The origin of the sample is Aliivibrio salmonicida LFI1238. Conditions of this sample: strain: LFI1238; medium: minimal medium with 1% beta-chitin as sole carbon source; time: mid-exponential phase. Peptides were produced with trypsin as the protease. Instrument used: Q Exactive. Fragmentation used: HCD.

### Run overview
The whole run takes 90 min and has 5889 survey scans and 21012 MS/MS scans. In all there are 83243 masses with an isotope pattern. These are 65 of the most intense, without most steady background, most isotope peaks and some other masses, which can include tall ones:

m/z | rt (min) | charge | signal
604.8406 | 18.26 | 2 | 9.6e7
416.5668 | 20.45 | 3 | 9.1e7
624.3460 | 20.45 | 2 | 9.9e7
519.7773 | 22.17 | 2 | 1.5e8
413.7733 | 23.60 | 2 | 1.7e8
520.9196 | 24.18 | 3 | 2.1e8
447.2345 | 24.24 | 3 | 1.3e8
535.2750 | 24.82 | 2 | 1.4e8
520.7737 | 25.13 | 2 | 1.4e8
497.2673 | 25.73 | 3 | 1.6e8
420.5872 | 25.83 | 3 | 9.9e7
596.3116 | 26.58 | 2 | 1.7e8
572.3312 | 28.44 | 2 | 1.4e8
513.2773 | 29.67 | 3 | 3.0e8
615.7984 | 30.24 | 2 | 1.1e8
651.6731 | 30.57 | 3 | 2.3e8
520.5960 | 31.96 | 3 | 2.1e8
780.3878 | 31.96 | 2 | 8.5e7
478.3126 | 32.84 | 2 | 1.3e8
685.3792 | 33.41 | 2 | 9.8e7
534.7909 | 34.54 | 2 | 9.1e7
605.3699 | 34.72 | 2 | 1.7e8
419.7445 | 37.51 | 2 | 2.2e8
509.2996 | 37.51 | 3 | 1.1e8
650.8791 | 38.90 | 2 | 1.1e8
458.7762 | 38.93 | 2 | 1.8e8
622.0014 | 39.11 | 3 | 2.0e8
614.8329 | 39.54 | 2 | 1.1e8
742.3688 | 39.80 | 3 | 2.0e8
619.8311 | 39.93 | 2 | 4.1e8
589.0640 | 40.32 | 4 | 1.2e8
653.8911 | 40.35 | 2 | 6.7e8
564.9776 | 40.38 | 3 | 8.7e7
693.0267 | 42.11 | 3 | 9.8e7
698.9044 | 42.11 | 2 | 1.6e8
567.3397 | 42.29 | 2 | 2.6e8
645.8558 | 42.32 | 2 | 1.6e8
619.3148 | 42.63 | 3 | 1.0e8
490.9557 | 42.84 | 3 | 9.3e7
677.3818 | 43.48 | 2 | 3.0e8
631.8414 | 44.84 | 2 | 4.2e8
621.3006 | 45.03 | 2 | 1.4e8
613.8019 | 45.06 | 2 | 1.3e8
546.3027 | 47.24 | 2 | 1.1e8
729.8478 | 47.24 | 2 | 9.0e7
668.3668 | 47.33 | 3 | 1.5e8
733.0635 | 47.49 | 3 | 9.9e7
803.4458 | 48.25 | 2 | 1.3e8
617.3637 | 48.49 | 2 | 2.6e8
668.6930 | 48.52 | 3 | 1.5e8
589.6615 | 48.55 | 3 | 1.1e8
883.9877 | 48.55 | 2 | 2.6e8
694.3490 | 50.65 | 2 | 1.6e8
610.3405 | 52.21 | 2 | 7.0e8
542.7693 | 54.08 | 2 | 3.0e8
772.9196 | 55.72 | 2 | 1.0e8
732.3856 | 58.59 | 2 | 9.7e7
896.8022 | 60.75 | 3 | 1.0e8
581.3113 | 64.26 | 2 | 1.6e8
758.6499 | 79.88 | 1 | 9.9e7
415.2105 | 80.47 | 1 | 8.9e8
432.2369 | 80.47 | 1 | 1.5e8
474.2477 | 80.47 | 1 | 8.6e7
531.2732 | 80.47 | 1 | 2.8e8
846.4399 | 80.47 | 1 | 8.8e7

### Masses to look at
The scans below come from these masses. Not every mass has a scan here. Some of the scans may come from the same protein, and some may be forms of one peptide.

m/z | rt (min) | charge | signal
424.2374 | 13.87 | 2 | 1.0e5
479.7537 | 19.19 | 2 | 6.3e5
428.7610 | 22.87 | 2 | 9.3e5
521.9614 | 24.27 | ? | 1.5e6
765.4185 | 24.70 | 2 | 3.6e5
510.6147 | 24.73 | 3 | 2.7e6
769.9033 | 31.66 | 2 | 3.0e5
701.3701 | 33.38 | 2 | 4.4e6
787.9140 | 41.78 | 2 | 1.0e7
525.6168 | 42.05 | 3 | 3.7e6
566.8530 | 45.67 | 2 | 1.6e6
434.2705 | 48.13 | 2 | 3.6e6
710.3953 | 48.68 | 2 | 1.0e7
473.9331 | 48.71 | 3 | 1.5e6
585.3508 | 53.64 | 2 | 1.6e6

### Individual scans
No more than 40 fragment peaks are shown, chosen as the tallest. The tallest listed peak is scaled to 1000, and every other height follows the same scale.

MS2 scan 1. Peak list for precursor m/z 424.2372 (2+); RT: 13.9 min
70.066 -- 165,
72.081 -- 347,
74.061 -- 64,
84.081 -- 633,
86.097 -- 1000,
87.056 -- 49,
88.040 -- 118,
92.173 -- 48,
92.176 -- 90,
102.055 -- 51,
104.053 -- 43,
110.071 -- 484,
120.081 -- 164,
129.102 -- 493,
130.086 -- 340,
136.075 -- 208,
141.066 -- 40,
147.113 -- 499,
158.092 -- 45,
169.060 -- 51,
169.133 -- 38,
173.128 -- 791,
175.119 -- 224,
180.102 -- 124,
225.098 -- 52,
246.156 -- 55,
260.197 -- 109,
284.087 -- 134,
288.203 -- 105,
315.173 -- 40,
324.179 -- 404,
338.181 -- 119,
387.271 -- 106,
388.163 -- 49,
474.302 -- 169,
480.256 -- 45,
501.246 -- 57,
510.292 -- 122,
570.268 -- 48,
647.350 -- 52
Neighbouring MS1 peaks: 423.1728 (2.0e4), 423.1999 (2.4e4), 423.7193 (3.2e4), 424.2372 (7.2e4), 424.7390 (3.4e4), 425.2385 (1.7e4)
Sequence: SLHSYIK
Probability: 0.95
Protein: Sigma-E factor regulatory protein RseB (VSAL_I2529, B6EKN3)
Annotated peaks: 84.081 is imm K-NH3; 86.097 is imm L/I; 110.071 is imm H; 129.102 is y1-H2O; 130.086 is y1-NH3; 136.075 is imm Y; 147.113 is y1; 173.128 is a2; 225.098 is HS internal; 260.197 is y2; 315.173 is y5-H2O^2+; 324.179 is y5^2+; 338.181 is b3; 388.163 is HSY internal; 501.246 is LHSY internal; 510.292 is y4; 570.268 is b5-H2O; 647.350 is y5

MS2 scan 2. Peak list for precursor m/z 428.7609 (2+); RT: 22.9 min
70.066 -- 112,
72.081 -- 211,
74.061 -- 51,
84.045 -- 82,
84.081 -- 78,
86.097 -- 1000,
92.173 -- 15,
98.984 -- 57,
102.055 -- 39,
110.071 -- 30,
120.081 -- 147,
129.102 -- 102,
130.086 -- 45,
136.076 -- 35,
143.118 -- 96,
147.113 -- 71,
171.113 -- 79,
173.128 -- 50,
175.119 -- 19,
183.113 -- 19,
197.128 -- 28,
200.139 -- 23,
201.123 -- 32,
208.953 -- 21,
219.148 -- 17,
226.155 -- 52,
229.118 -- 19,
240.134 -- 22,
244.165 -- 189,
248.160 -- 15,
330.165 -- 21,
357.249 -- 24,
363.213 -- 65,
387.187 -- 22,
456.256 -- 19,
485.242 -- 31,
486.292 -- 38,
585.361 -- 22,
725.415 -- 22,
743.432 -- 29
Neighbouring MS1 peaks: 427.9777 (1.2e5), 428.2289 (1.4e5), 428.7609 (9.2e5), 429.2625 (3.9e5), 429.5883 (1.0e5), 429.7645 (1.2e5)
Sequence: LGTVELPK
Probability: 0.99
Protein: Sigma-E factor regulatory protein RseB (VSAL_I2529, B6EKN3)
Annotated peaks: 70.066 is imm P; 72.081 is imm V; 74.061 is imm T; 84.045 is imm E-H2O; 84.081 is imm K-NH3; 86.097 is imm L/I; 102.055 is imm E; 129.102 is y1-H2O; 130.086 is y1-NH3; 143.118 is a2; 147.113 is y1; 171.113 is b2; 173.128 is TV-CO internal; 183.113 is TV-H2O internal; 201.123 is TV internal; 226.155 is y2-H2O; 229.118 is VE internal; 244.165 is y2; 330.165 is TVE internal; 357.249 is y3; 363.213 is y7-H2O^2+; 387.187 is GTVE internal; 486.292 is y4; 585.361 is y5; 725.415 is y7-H2O; 743.432 is y7

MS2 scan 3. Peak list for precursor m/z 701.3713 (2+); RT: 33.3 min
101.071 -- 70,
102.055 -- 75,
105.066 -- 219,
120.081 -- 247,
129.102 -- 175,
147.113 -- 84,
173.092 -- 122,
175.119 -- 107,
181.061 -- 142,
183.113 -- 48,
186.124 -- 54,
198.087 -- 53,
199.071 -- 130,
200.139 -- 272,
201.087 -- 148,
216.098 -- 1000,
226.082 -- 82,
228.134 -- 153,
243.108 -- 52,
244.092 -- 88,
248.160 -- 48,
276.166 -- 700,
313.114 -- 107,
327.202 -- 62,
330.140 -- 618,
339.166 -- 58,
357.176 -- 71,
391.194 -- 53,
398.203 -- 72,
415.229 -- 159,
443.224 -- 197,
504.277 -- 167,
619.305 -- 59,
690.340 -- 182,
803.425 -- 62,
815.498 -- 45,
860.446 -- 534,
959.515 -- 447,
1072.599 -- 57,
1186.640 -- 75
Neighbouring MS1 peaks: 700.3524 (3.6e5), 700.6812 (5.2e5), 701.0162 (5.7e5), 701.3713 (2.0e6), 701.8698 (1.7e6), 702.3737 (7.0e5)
Sequence: SQNIVGIADIDTR
Probability: 0.99
Protein: Carbamoyl phosphate synthase small chain (carA, B6ENC9)
Annotated peaks: 101.071 is imm Q; 175.119 is y1; 198.087 is b2-H2O; 199.071 is b2-NH3; 200.139 is NI-CO internal; 216.098 is b2; 228.134 is NI internal; 243.108 is QN internal; 276.166 is y2; 313.114 is b3-NH3; 327.202 is NIV internal; 330.140 is b3; 357.176 is GIAD internal; 391.194 is y3; 415.229 is a4; 443.224 is b4; 504.277 is y4; 619.305 is y5; 690.340 is y6; 803.425 is y7; 860.446 is y8; 959.515 is y9; 1072.599 is y10; 1186.640 is y11

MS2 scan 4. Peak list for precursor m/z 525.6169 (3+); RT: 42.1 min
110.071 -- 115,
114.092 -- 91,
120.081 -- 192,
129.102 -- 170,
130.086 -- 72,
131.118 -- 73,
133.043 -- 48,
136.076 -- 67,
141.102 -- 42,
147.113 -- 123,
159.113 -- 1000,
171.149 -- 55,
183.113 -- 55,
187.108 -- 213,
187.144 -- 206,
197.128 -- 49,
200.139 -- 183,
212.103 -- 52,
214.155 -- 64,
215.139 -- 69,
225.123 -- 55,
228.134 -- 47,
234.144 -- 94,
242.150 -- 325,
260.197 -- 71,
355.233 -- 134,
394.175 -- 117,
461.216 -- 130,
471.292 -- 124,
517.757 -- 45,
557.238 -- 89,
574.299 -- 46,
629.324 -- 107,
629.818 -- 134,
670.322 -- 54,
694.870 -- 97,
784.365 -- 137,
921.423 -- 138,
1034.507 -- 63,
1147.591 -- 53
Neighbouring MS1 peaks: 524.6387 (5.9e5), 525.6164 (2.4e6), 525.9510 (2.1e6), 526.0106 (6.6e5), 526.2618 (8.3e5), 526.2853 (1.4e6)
Sequence: SVIQLLHNLYC[+57.0215]SK
Probability: 0.99
Protein: Transcriptional activator HlyU (hlyU, B6EMY2)
Annotated peaks: 110.071 is imm H; 129.102 is y1-H2O; 130.086 is y1-NH3; 133.043 is imm C(cam); 136.076 is imm Y; 147.113 is y1; 159.113 is a2; 187.108 is b2; 200.139 is NL-CO internal; 214.155 is IQ-CO internal; 228.134 is NL internal; 234.144 is y2; 242.150 is IQ internal; 355.233 is IQL internal; 394.175 is y3; 461.216 is y7^2+; 517.757 is y8^2+; 557.238 is y4; 574.299 is y9^2+; 629.324 is y10-H2O^2+; 629.818 is y10-NH3^2+; 670.322 is y5; 694.870 is y11^2+; 784.365 is y6; 921.423 is y7; 1034.507 is y8; 1147.591 is y9

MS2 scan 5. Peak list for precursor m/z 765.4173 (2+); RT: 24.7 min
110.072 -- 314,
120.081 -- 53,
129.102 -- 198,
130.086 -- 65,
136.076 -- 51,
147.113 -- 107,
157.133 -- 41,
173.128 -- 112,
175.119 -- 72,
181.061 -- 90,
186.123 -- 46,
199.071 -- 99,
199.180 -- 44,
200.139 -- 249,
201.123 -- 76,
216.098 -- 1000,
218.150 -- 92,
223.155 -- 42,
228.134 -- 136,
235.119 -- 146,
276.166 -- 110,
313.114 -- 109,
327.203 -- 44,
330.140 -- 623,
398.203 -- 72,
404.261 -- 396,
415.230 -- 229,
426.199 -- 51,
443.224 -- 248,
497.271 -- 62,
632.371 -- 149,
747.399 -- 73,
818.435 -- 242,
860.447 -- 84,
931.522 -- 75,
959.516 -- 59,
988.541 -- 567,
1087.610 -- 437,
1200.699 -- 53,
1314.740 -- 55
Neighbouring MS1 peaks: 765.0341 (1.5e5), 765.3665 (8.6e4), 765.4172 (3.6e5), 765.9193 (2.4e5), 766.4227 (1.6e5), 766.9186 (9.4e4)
Against scan 3, the neutral mass is about 128.09 Da heavier. Recurring here: scan 3's b2, b3 and b4. Moved by the same mass: that scan's y2 to 404.261 (y3 here), y4 to 632.371 (y5 here), y5 to 747.399 (y6 here), y6 to 818.435 (y7 here), y7 to 931.522 (y8 here).
Sequence: SQNIVGIADIDTRK
Probability: 0.99
Protein: Carbamoyl phosphate synthase small chain (carA, B6ENC9)
Annotated peaks: 129.102 is y1-H2O; 130.086 is y1-NH3; 147.113 is y1; 199.071 is b2-NH3; 200.139 is NI-CO internal; 216.098 is b2; 228.134 is NI internal; 313.114 is b3-NH3; 327.203 is NIV internal; 330.140 is b3; 404.261 is y3; 415.230 is a4; 426.199 is b4-NH3; 443.224 is b4; 632.371 is y5; 747.399 is y6; 818.435 is y7; 931.522 is y8; 988.541 is y9; 1087.610 is y10; 1200.699 is y11; 1314.740 is y12

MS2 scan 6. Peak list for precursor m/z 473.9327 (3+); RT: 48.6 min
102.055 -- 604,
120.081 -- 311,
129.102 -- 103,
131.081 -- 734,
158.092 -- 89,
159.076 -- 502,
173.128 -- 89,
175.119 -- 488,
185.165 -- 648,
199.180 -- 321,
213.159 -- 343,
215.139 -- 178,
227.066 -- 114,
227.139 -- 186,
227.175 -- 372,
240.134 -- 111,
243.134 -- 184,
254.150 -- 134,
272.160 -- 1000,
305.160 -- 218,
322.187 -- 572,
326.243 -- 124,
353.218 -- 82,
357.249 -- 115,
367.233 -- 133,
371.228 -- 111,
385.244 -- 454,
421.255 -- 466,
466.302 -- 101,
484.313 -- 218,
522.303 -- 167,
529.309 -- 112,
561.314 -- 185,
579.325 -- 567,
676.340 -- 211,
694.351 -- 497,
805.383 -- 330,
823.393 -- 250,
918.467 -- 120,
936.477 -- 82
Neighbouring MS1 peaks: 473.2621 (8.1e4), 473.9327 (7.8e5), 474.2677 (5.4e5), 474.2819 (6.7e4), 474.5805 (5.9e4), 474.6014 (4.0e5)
Sequence: SALLVLEDGTVFR
Probability: 0.99
Protein: Carbamoyl phosphate synthase small chain (carA, B6ENC9)
Annotated peaks: 102.055 is imm E; 120.081 is imm F; 131.081 is a2; 158.092 is y1-NH3; 159.076 is b2; 175.119 is y1; 185.165 is LV-CO internal; 199.180 is LL-CO internal; 213.159 is LV internal; 215.139 is LE-CO internal; 227.175 is LL internal; 243.134 is LE internal; 254.150 is b3-H2O; 272.160 is b3; 305.160 is y2-NH3; 322.187 is y2; 326.243 is LLV internal; 357.249 is a4; 367.233 is b4-H2O; 385.244 is b4; 421.255 is y3; 466.302 is b5-H2O; 484.313 is b5; 522.303 is y4; 561.314 is y5-H2O; 579.325 is y5; 676.340 is y6-H2O; 694.351 is y6; 805.383 is y7-H2O; 823.393 is y7; 918.467 is y8-H2O; 936.477 is y8

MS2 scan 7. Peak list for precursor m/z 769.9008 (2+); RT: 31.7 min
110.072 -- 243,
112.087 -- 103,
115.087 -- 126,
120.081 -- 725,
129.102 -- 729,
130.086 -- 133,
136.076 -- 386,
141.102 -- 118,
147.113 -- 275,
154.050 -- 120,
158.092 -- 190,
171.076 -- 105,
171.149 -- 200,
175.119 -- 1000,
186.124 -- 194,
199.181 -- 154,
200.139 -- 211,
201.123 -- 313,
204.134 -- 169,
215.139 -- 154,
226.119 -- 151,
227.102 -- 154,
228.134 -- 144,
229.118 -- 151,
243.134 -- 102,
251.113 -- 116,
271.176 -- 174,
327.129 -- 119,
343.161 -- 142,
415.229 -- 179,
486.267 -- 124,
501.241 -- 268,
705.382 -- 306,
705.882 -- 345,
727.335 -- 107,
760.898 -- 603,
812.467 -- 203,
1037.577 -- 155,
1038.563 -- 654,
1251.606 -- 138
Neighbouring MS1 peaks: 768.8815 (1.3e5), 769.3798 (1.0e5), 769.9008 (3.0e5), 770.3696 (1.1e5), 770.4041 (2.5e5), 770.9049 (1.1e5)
Sequence: unassigned

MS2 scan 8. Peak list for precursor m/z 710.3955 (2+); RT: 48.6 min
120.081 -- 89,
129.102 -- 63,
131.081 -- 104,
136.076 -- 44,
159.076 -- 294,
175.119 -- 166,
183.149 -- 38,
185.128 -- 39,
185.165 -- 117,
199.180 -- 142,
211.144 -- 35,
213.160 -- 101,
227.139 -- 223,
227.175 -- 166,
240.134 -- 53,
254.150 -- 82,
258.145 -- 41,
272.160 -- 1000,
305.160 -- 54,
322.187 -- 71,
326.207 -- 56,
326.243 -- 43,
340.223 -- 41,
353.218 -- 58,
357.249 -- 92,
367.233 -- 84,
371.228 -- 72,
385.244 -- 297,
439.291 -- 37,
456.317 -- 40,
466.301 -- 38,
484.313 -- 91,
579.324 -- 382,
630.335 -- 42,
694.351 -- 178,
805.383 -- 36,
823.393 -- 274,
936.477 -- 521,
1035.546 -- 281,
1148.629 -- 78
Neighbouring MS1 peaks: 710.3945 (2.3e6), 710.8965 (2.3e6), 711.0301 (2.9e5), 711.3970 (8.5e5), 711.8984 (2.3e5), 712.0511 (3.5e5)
The same neutral mass as scan 6, in a different charge state and at about the same time. Recurring here: that scan's b4, b5, y1, y2, y5, y6, y7 and y8.
Sequence: SALLVLEDGTVFR
Probability: 0.99
Protein: Carbamoyl phosphate synthase small chain (carA, B6ENC9)
Annotated peaks: 120.081 is imm F; 131.081 is a2; 159.076 is b2; 175.119 is y1; 185.128 is AL internal; 185.165 is LV-CO internal; 199.180 is LL-CO internal; 213.160 is LV internal; 227.175 is LL internal; 240.134 is GTV-H2O internal; 254.150 is b3-H2O; 258.145 is GTV internal; 272.160 is b3; 305.160 is y2-NH3; 322.187 is y2; 326.243 is LLV internal; 357.249 is a4; 367.233 is b4-H2O; 385.244 is b4; 456.317 is a5; 466.301 is b5-H2O; 484.313 is b5; 579.324 is y5; 694.351 is y6; 805.383 is y7-H2O; 823.393 is y7; 936.477 is y8; 1035.546 is y9; 1148.629 is y10

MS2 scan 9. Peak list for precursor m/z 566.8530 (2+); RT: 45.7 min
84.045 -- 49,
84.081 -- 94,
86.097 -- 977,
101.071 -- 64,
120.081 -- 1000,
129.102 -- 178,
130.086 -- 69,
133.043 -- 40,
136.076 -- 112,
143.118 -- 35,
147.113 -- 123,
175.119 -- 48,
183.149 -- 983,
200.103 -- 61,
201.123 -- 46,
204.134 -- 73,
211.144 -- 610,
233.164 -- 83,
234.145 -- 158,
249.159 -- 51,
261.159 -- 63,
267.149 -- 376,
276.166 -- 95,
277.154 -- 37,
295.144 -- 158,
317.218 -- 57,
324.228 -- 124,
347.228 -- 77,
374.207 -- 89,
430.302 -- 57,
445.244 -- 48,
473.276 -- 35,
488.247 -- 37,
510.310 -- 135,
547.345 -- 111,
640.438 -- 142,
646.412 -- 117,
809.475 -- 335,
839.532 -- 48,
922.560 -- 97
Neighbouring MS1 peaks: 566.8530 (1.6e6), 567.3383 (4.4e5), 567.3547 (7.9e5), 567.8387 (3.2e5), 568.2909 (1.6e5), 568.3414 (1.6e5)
Sequence: LPIYVSLLSK
Probability: 0.99
Protein: Arginine N-succinyltransferase (astA, B6EML4)
Annotated peaks: 84.081 is imm K-NH3; 86.097 is imm L/I; 129.102 is y1-H2O; 130.086 is y1-NH3; 136.076 is imm Y; 147.113 is y1; 183.149 is a2; 201.123 is SL internal; 211.144 is b2; 234.145 is y2; 249.159 is IY-CO internal; 277.154 is IY internal; 324.228 is b3; 347.228 is y3; 374.207 is PIY internal; 473.276 is PIYV internal; 510.310 is y9^2+; 547.345 is y5; 646.412 is y6; 809.475 is y7; 922.560 is y8
Probable second peptide in the scan: FFAQPILLGK, 2+, precursor 567.34. Ions: 204.134 is y2; 295.144 is b2; 317.218 is y3; 430.302 is y4; 640.438 is y6; 839.532 is y8

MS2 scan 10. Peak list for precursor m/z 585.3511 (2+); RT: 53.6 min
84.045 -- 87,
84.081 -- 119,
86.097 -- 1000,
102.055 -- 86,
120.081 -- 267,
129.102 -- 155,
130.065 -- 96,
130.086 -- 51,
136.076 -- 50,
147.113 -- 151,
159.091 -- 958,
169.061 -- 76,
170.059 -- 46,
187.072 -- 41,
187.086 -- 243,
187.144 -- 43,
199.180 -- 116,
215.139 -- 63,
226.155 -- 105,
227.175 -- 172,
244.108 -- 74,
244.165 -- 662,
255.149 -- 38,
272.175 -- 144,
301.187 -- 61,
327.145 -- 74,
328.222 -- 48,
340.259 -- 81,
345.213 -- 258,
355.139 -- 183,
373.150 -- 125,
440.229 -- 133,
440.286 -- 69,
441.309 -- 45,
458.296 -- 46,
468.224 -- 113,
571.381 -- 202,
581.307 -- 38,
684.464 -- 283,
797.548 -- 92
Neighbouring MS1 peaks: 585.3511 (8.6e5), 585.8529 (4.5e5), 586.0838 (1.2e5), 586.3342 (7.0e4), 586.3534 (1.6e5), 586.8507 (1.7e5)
Sequence: EGWILLLTPK
Probability: 0.99
Protein: Outer membrane protein (VSAL_I2095, B6EI42)
Annotated peaks: 84.045 is imm E-H2O; 84.081 is imm K-NH3; 86.097 is imm L/I; 102.055 is a1; 129.102 is y1-H2O; 130.086 is y1-NH3; 147.113 is y1; 159.091 is imm W; 169.061 is b2-H2O; 187.072 is b2; 187.144 is LT-CO internal; 199.180 is IL-CO internal; 215.139 is LT internal; 226.155 is y2-H2O; 227.175 is IL internal; 244.108 is GW internal; 244.165 is y2; 328.222 is LLT internal; 340.259 is ILL internal; 345.213 is y3; 355.139 is b3-H2O; 373.150 is b3; 440.286 is y4-H2O; 441.309 is LLLT internal; 458.296 is y4; 468.224 is b4-H2O; 571.381 is y5; 581.307 is b5-H2O; 684.464 is y6; 797.548 is y7

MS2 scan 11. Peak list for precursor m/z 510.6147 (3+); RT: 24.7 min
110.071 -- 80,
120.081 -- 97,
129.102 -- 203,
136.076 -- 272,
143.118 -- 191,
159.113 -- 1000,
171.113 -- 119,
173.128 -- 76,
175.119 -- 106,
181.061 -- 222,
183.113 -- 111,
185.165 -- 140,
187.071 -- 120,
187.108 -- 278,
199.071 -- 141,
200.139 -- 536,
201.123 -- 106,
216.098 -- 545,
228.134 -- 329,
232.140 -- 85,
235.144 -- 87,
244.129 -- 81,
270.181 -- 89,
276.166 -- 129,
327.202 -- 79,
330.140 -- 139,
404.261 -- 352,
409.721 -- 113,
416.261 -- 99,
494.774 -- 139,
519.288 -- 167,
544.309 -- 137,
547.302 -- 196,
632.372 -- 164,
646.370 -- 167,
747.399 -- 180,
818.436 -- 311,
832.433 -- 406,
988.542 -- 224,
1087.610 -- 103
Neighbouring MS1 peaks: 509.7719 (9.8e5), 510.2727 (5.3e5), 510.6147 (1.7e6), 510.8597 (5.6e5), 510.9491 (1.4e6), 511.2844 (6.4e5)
Same neutral mass as scan 5, in a different charge state and at about the same time. The peaks in common include scan 5's b2, b3, y3, y5, y6, y7, y9 and y10.
Sequence: SQNIVGIADIDTRK
Probability: 0.99
Protein: Carbamoyl phosphate synthase small chain (carA, B6ENC9)
Annotated peaks: 129.102 is y1-H2O; 199.071 is b2-NH3; 216.098 is b2; 270.181 is IVG internal; 327.202 is NIV internal; 330.140 is b3; 404.261 is y3; 409.721 is y7^2+; 494.774 is y9^2+; 519.288 is y4; 544.309 is y10^2+; 632.372 is y5; 747.399 is y6; 818.436 is y7; 988.542 is y9; 1087.610 is y10

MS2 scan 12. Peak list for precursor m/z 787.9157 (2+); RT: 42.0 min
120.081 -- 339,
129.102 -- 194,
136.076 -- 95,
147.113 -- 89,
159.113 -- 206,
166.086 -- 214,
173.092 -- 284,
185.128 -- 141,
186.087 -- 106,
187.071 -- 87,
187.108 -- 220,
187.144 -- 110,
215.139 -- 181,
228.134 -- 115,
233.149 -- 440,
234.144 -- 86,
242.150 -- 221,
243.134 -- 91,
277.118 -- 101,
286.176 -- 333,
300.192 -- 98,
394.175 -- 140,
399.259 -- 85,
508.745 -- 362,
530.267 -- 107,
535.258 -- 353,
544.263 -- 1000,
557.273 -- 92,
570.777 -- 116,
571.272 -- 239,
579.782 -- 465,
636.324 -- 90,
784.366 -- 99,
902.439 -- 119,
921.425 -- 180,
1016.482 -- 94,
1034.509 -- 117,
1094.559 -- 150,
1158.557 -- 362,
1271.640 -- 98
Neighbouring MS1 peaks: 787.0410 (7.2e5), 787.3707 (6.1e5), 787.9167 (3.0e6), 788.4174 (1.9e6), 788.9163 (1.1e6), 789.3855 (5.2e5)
Same neutral mass as scan 4, in a different charge state and at about the same time. Recurring here: scan 4's b2, y1, y2, y3, y6, y7 and y8.
Sequence: SVIQLLHNLYC[+57.0215]SK
Probability: 0.90
Protein: Transcriptional activator HlyU (hlyU, B6EMY2)
Annotated peaks: 129.102 is y1-H2O; 136.076 is imm Y; 147.113 is y1; 159.113 is a2; 187.108 is b2; 234.144 is y2; 300.192 is b3; 394.175 is y3; 784.366 is y6; 921.425 is y7; 1034.509 is y8
Probable second peptide in the scan: EM[+15.9949]RPSATLNAALATL, 2+, precursor 787.91. Ions: 233.149 is y2; 902.439 is b8; 1016.482 is b9; 1158.557 is b11; 1271.640 is b12

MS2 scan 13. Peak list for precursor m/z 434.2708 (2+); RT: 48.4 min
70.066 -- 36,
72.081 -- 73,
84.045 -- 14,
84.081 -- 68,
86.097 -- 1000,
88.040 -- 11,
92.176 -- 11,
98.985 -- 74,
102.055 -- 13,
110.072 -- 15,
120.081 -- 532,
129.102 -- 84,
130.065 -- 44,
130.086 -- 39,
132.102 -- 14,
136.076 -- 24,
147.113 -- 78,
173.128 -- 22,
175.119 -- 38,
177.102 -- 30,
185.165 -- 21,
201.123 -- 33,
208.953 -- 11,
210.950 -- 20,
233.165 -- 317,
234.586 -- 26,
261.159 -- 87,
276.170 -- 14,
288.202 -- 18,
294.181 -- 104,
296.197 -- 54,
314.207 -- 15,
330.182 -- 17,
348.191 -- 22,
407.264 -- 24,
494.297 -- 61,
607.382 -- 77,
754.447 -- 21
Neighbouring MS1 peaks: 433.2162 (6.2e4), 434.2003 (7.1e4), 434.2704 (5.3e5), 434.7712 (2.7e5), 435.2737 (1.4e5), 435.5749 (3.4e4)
Sequence: LFLSLFK
Probability: 0.99
Protein: Outer membrane protein (VSAL_I2095, B6EI42)
Annotated peaks: 84.081 is imm K-NH3; 86.097 is imm L/I; 120.081 is imm F; 129.102 is y1-H2O; 130.086 is y1-NH3; 147.113 is y1; 173.128 is LS-CO internal; 201.123 is LS internal; 233.165 is a2; 261.159 is b2; 276.170 is y2-H2O; 294.181 is y2; 296.197 is LSL-H2O internal; 314.207 is LSL internal; 330.182 is FLS-H2O internal; 348.191 is FLS internal; 407.264 is y3; 494.297 is y4; 607.382 is y5; 754.447 is y6

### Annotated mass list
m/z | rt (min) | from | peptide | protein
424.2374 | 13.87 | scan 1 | SLHSYIK | Sigma-E factor regulatory protein RseB (B6EKN3)
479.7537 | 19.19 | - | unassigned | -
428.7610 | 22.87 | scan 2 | LGTVELPK | Sigma-E factor regulatory protein RseB (B6EKN3)
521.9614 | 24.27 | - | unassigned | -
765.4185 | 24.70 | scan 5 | SQNIVGIADIDTRK | carA
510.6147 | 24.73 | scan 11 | SQNIVGIADIDTRK | carA
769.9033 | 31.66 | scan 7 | unassigned | -
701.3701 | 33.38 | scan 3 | SQNIVGIADIDTR | carA
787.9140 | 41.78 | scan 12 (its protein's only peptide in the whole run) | SVIQLLHNLYC[+57.0215]SK | hlyU (rests on one peptide)
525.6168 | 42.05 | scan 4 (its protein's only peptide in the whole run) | SVIQLLHNLYC[+57.0215]SK | hlyU (rests on one peptide)
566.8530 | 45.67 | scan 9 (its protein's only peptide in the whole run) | LPIYVSLLSK | astA (rests on one peptide)
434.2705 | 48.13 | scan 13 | LFLSLFK | Outer membrane protein (B6EI42)
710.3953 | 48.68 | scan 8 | SALLVLEDGTVFR | carA
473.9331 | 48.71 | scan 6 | SALLVLEDGTVFR | carA
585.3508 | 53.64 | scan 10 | EGWILLLTPK | Outer membrane protein (B6EI42)

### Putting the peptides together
- Scans 1 and 2: 2 peptides of Sigma-E factor regulatory protein RseB (VSAL_I2529, B6EKN3). These scans cover residues 202-209 and 284-290 of its 325 residues.
- Scans 3, 5, 6, 8 and 11: 3 peptides of Carbamoyl phosphate synthase small chain (carA, B6ENC9). These scans cover residues 4-16 and 104-117 of its 384 residues.
- Scans 10 and 13: 2 peptides of Outer membrane protein (VSAL_I2095, B6EI42). These scans cover residues 116-122 and 141-150 of its 206 residues.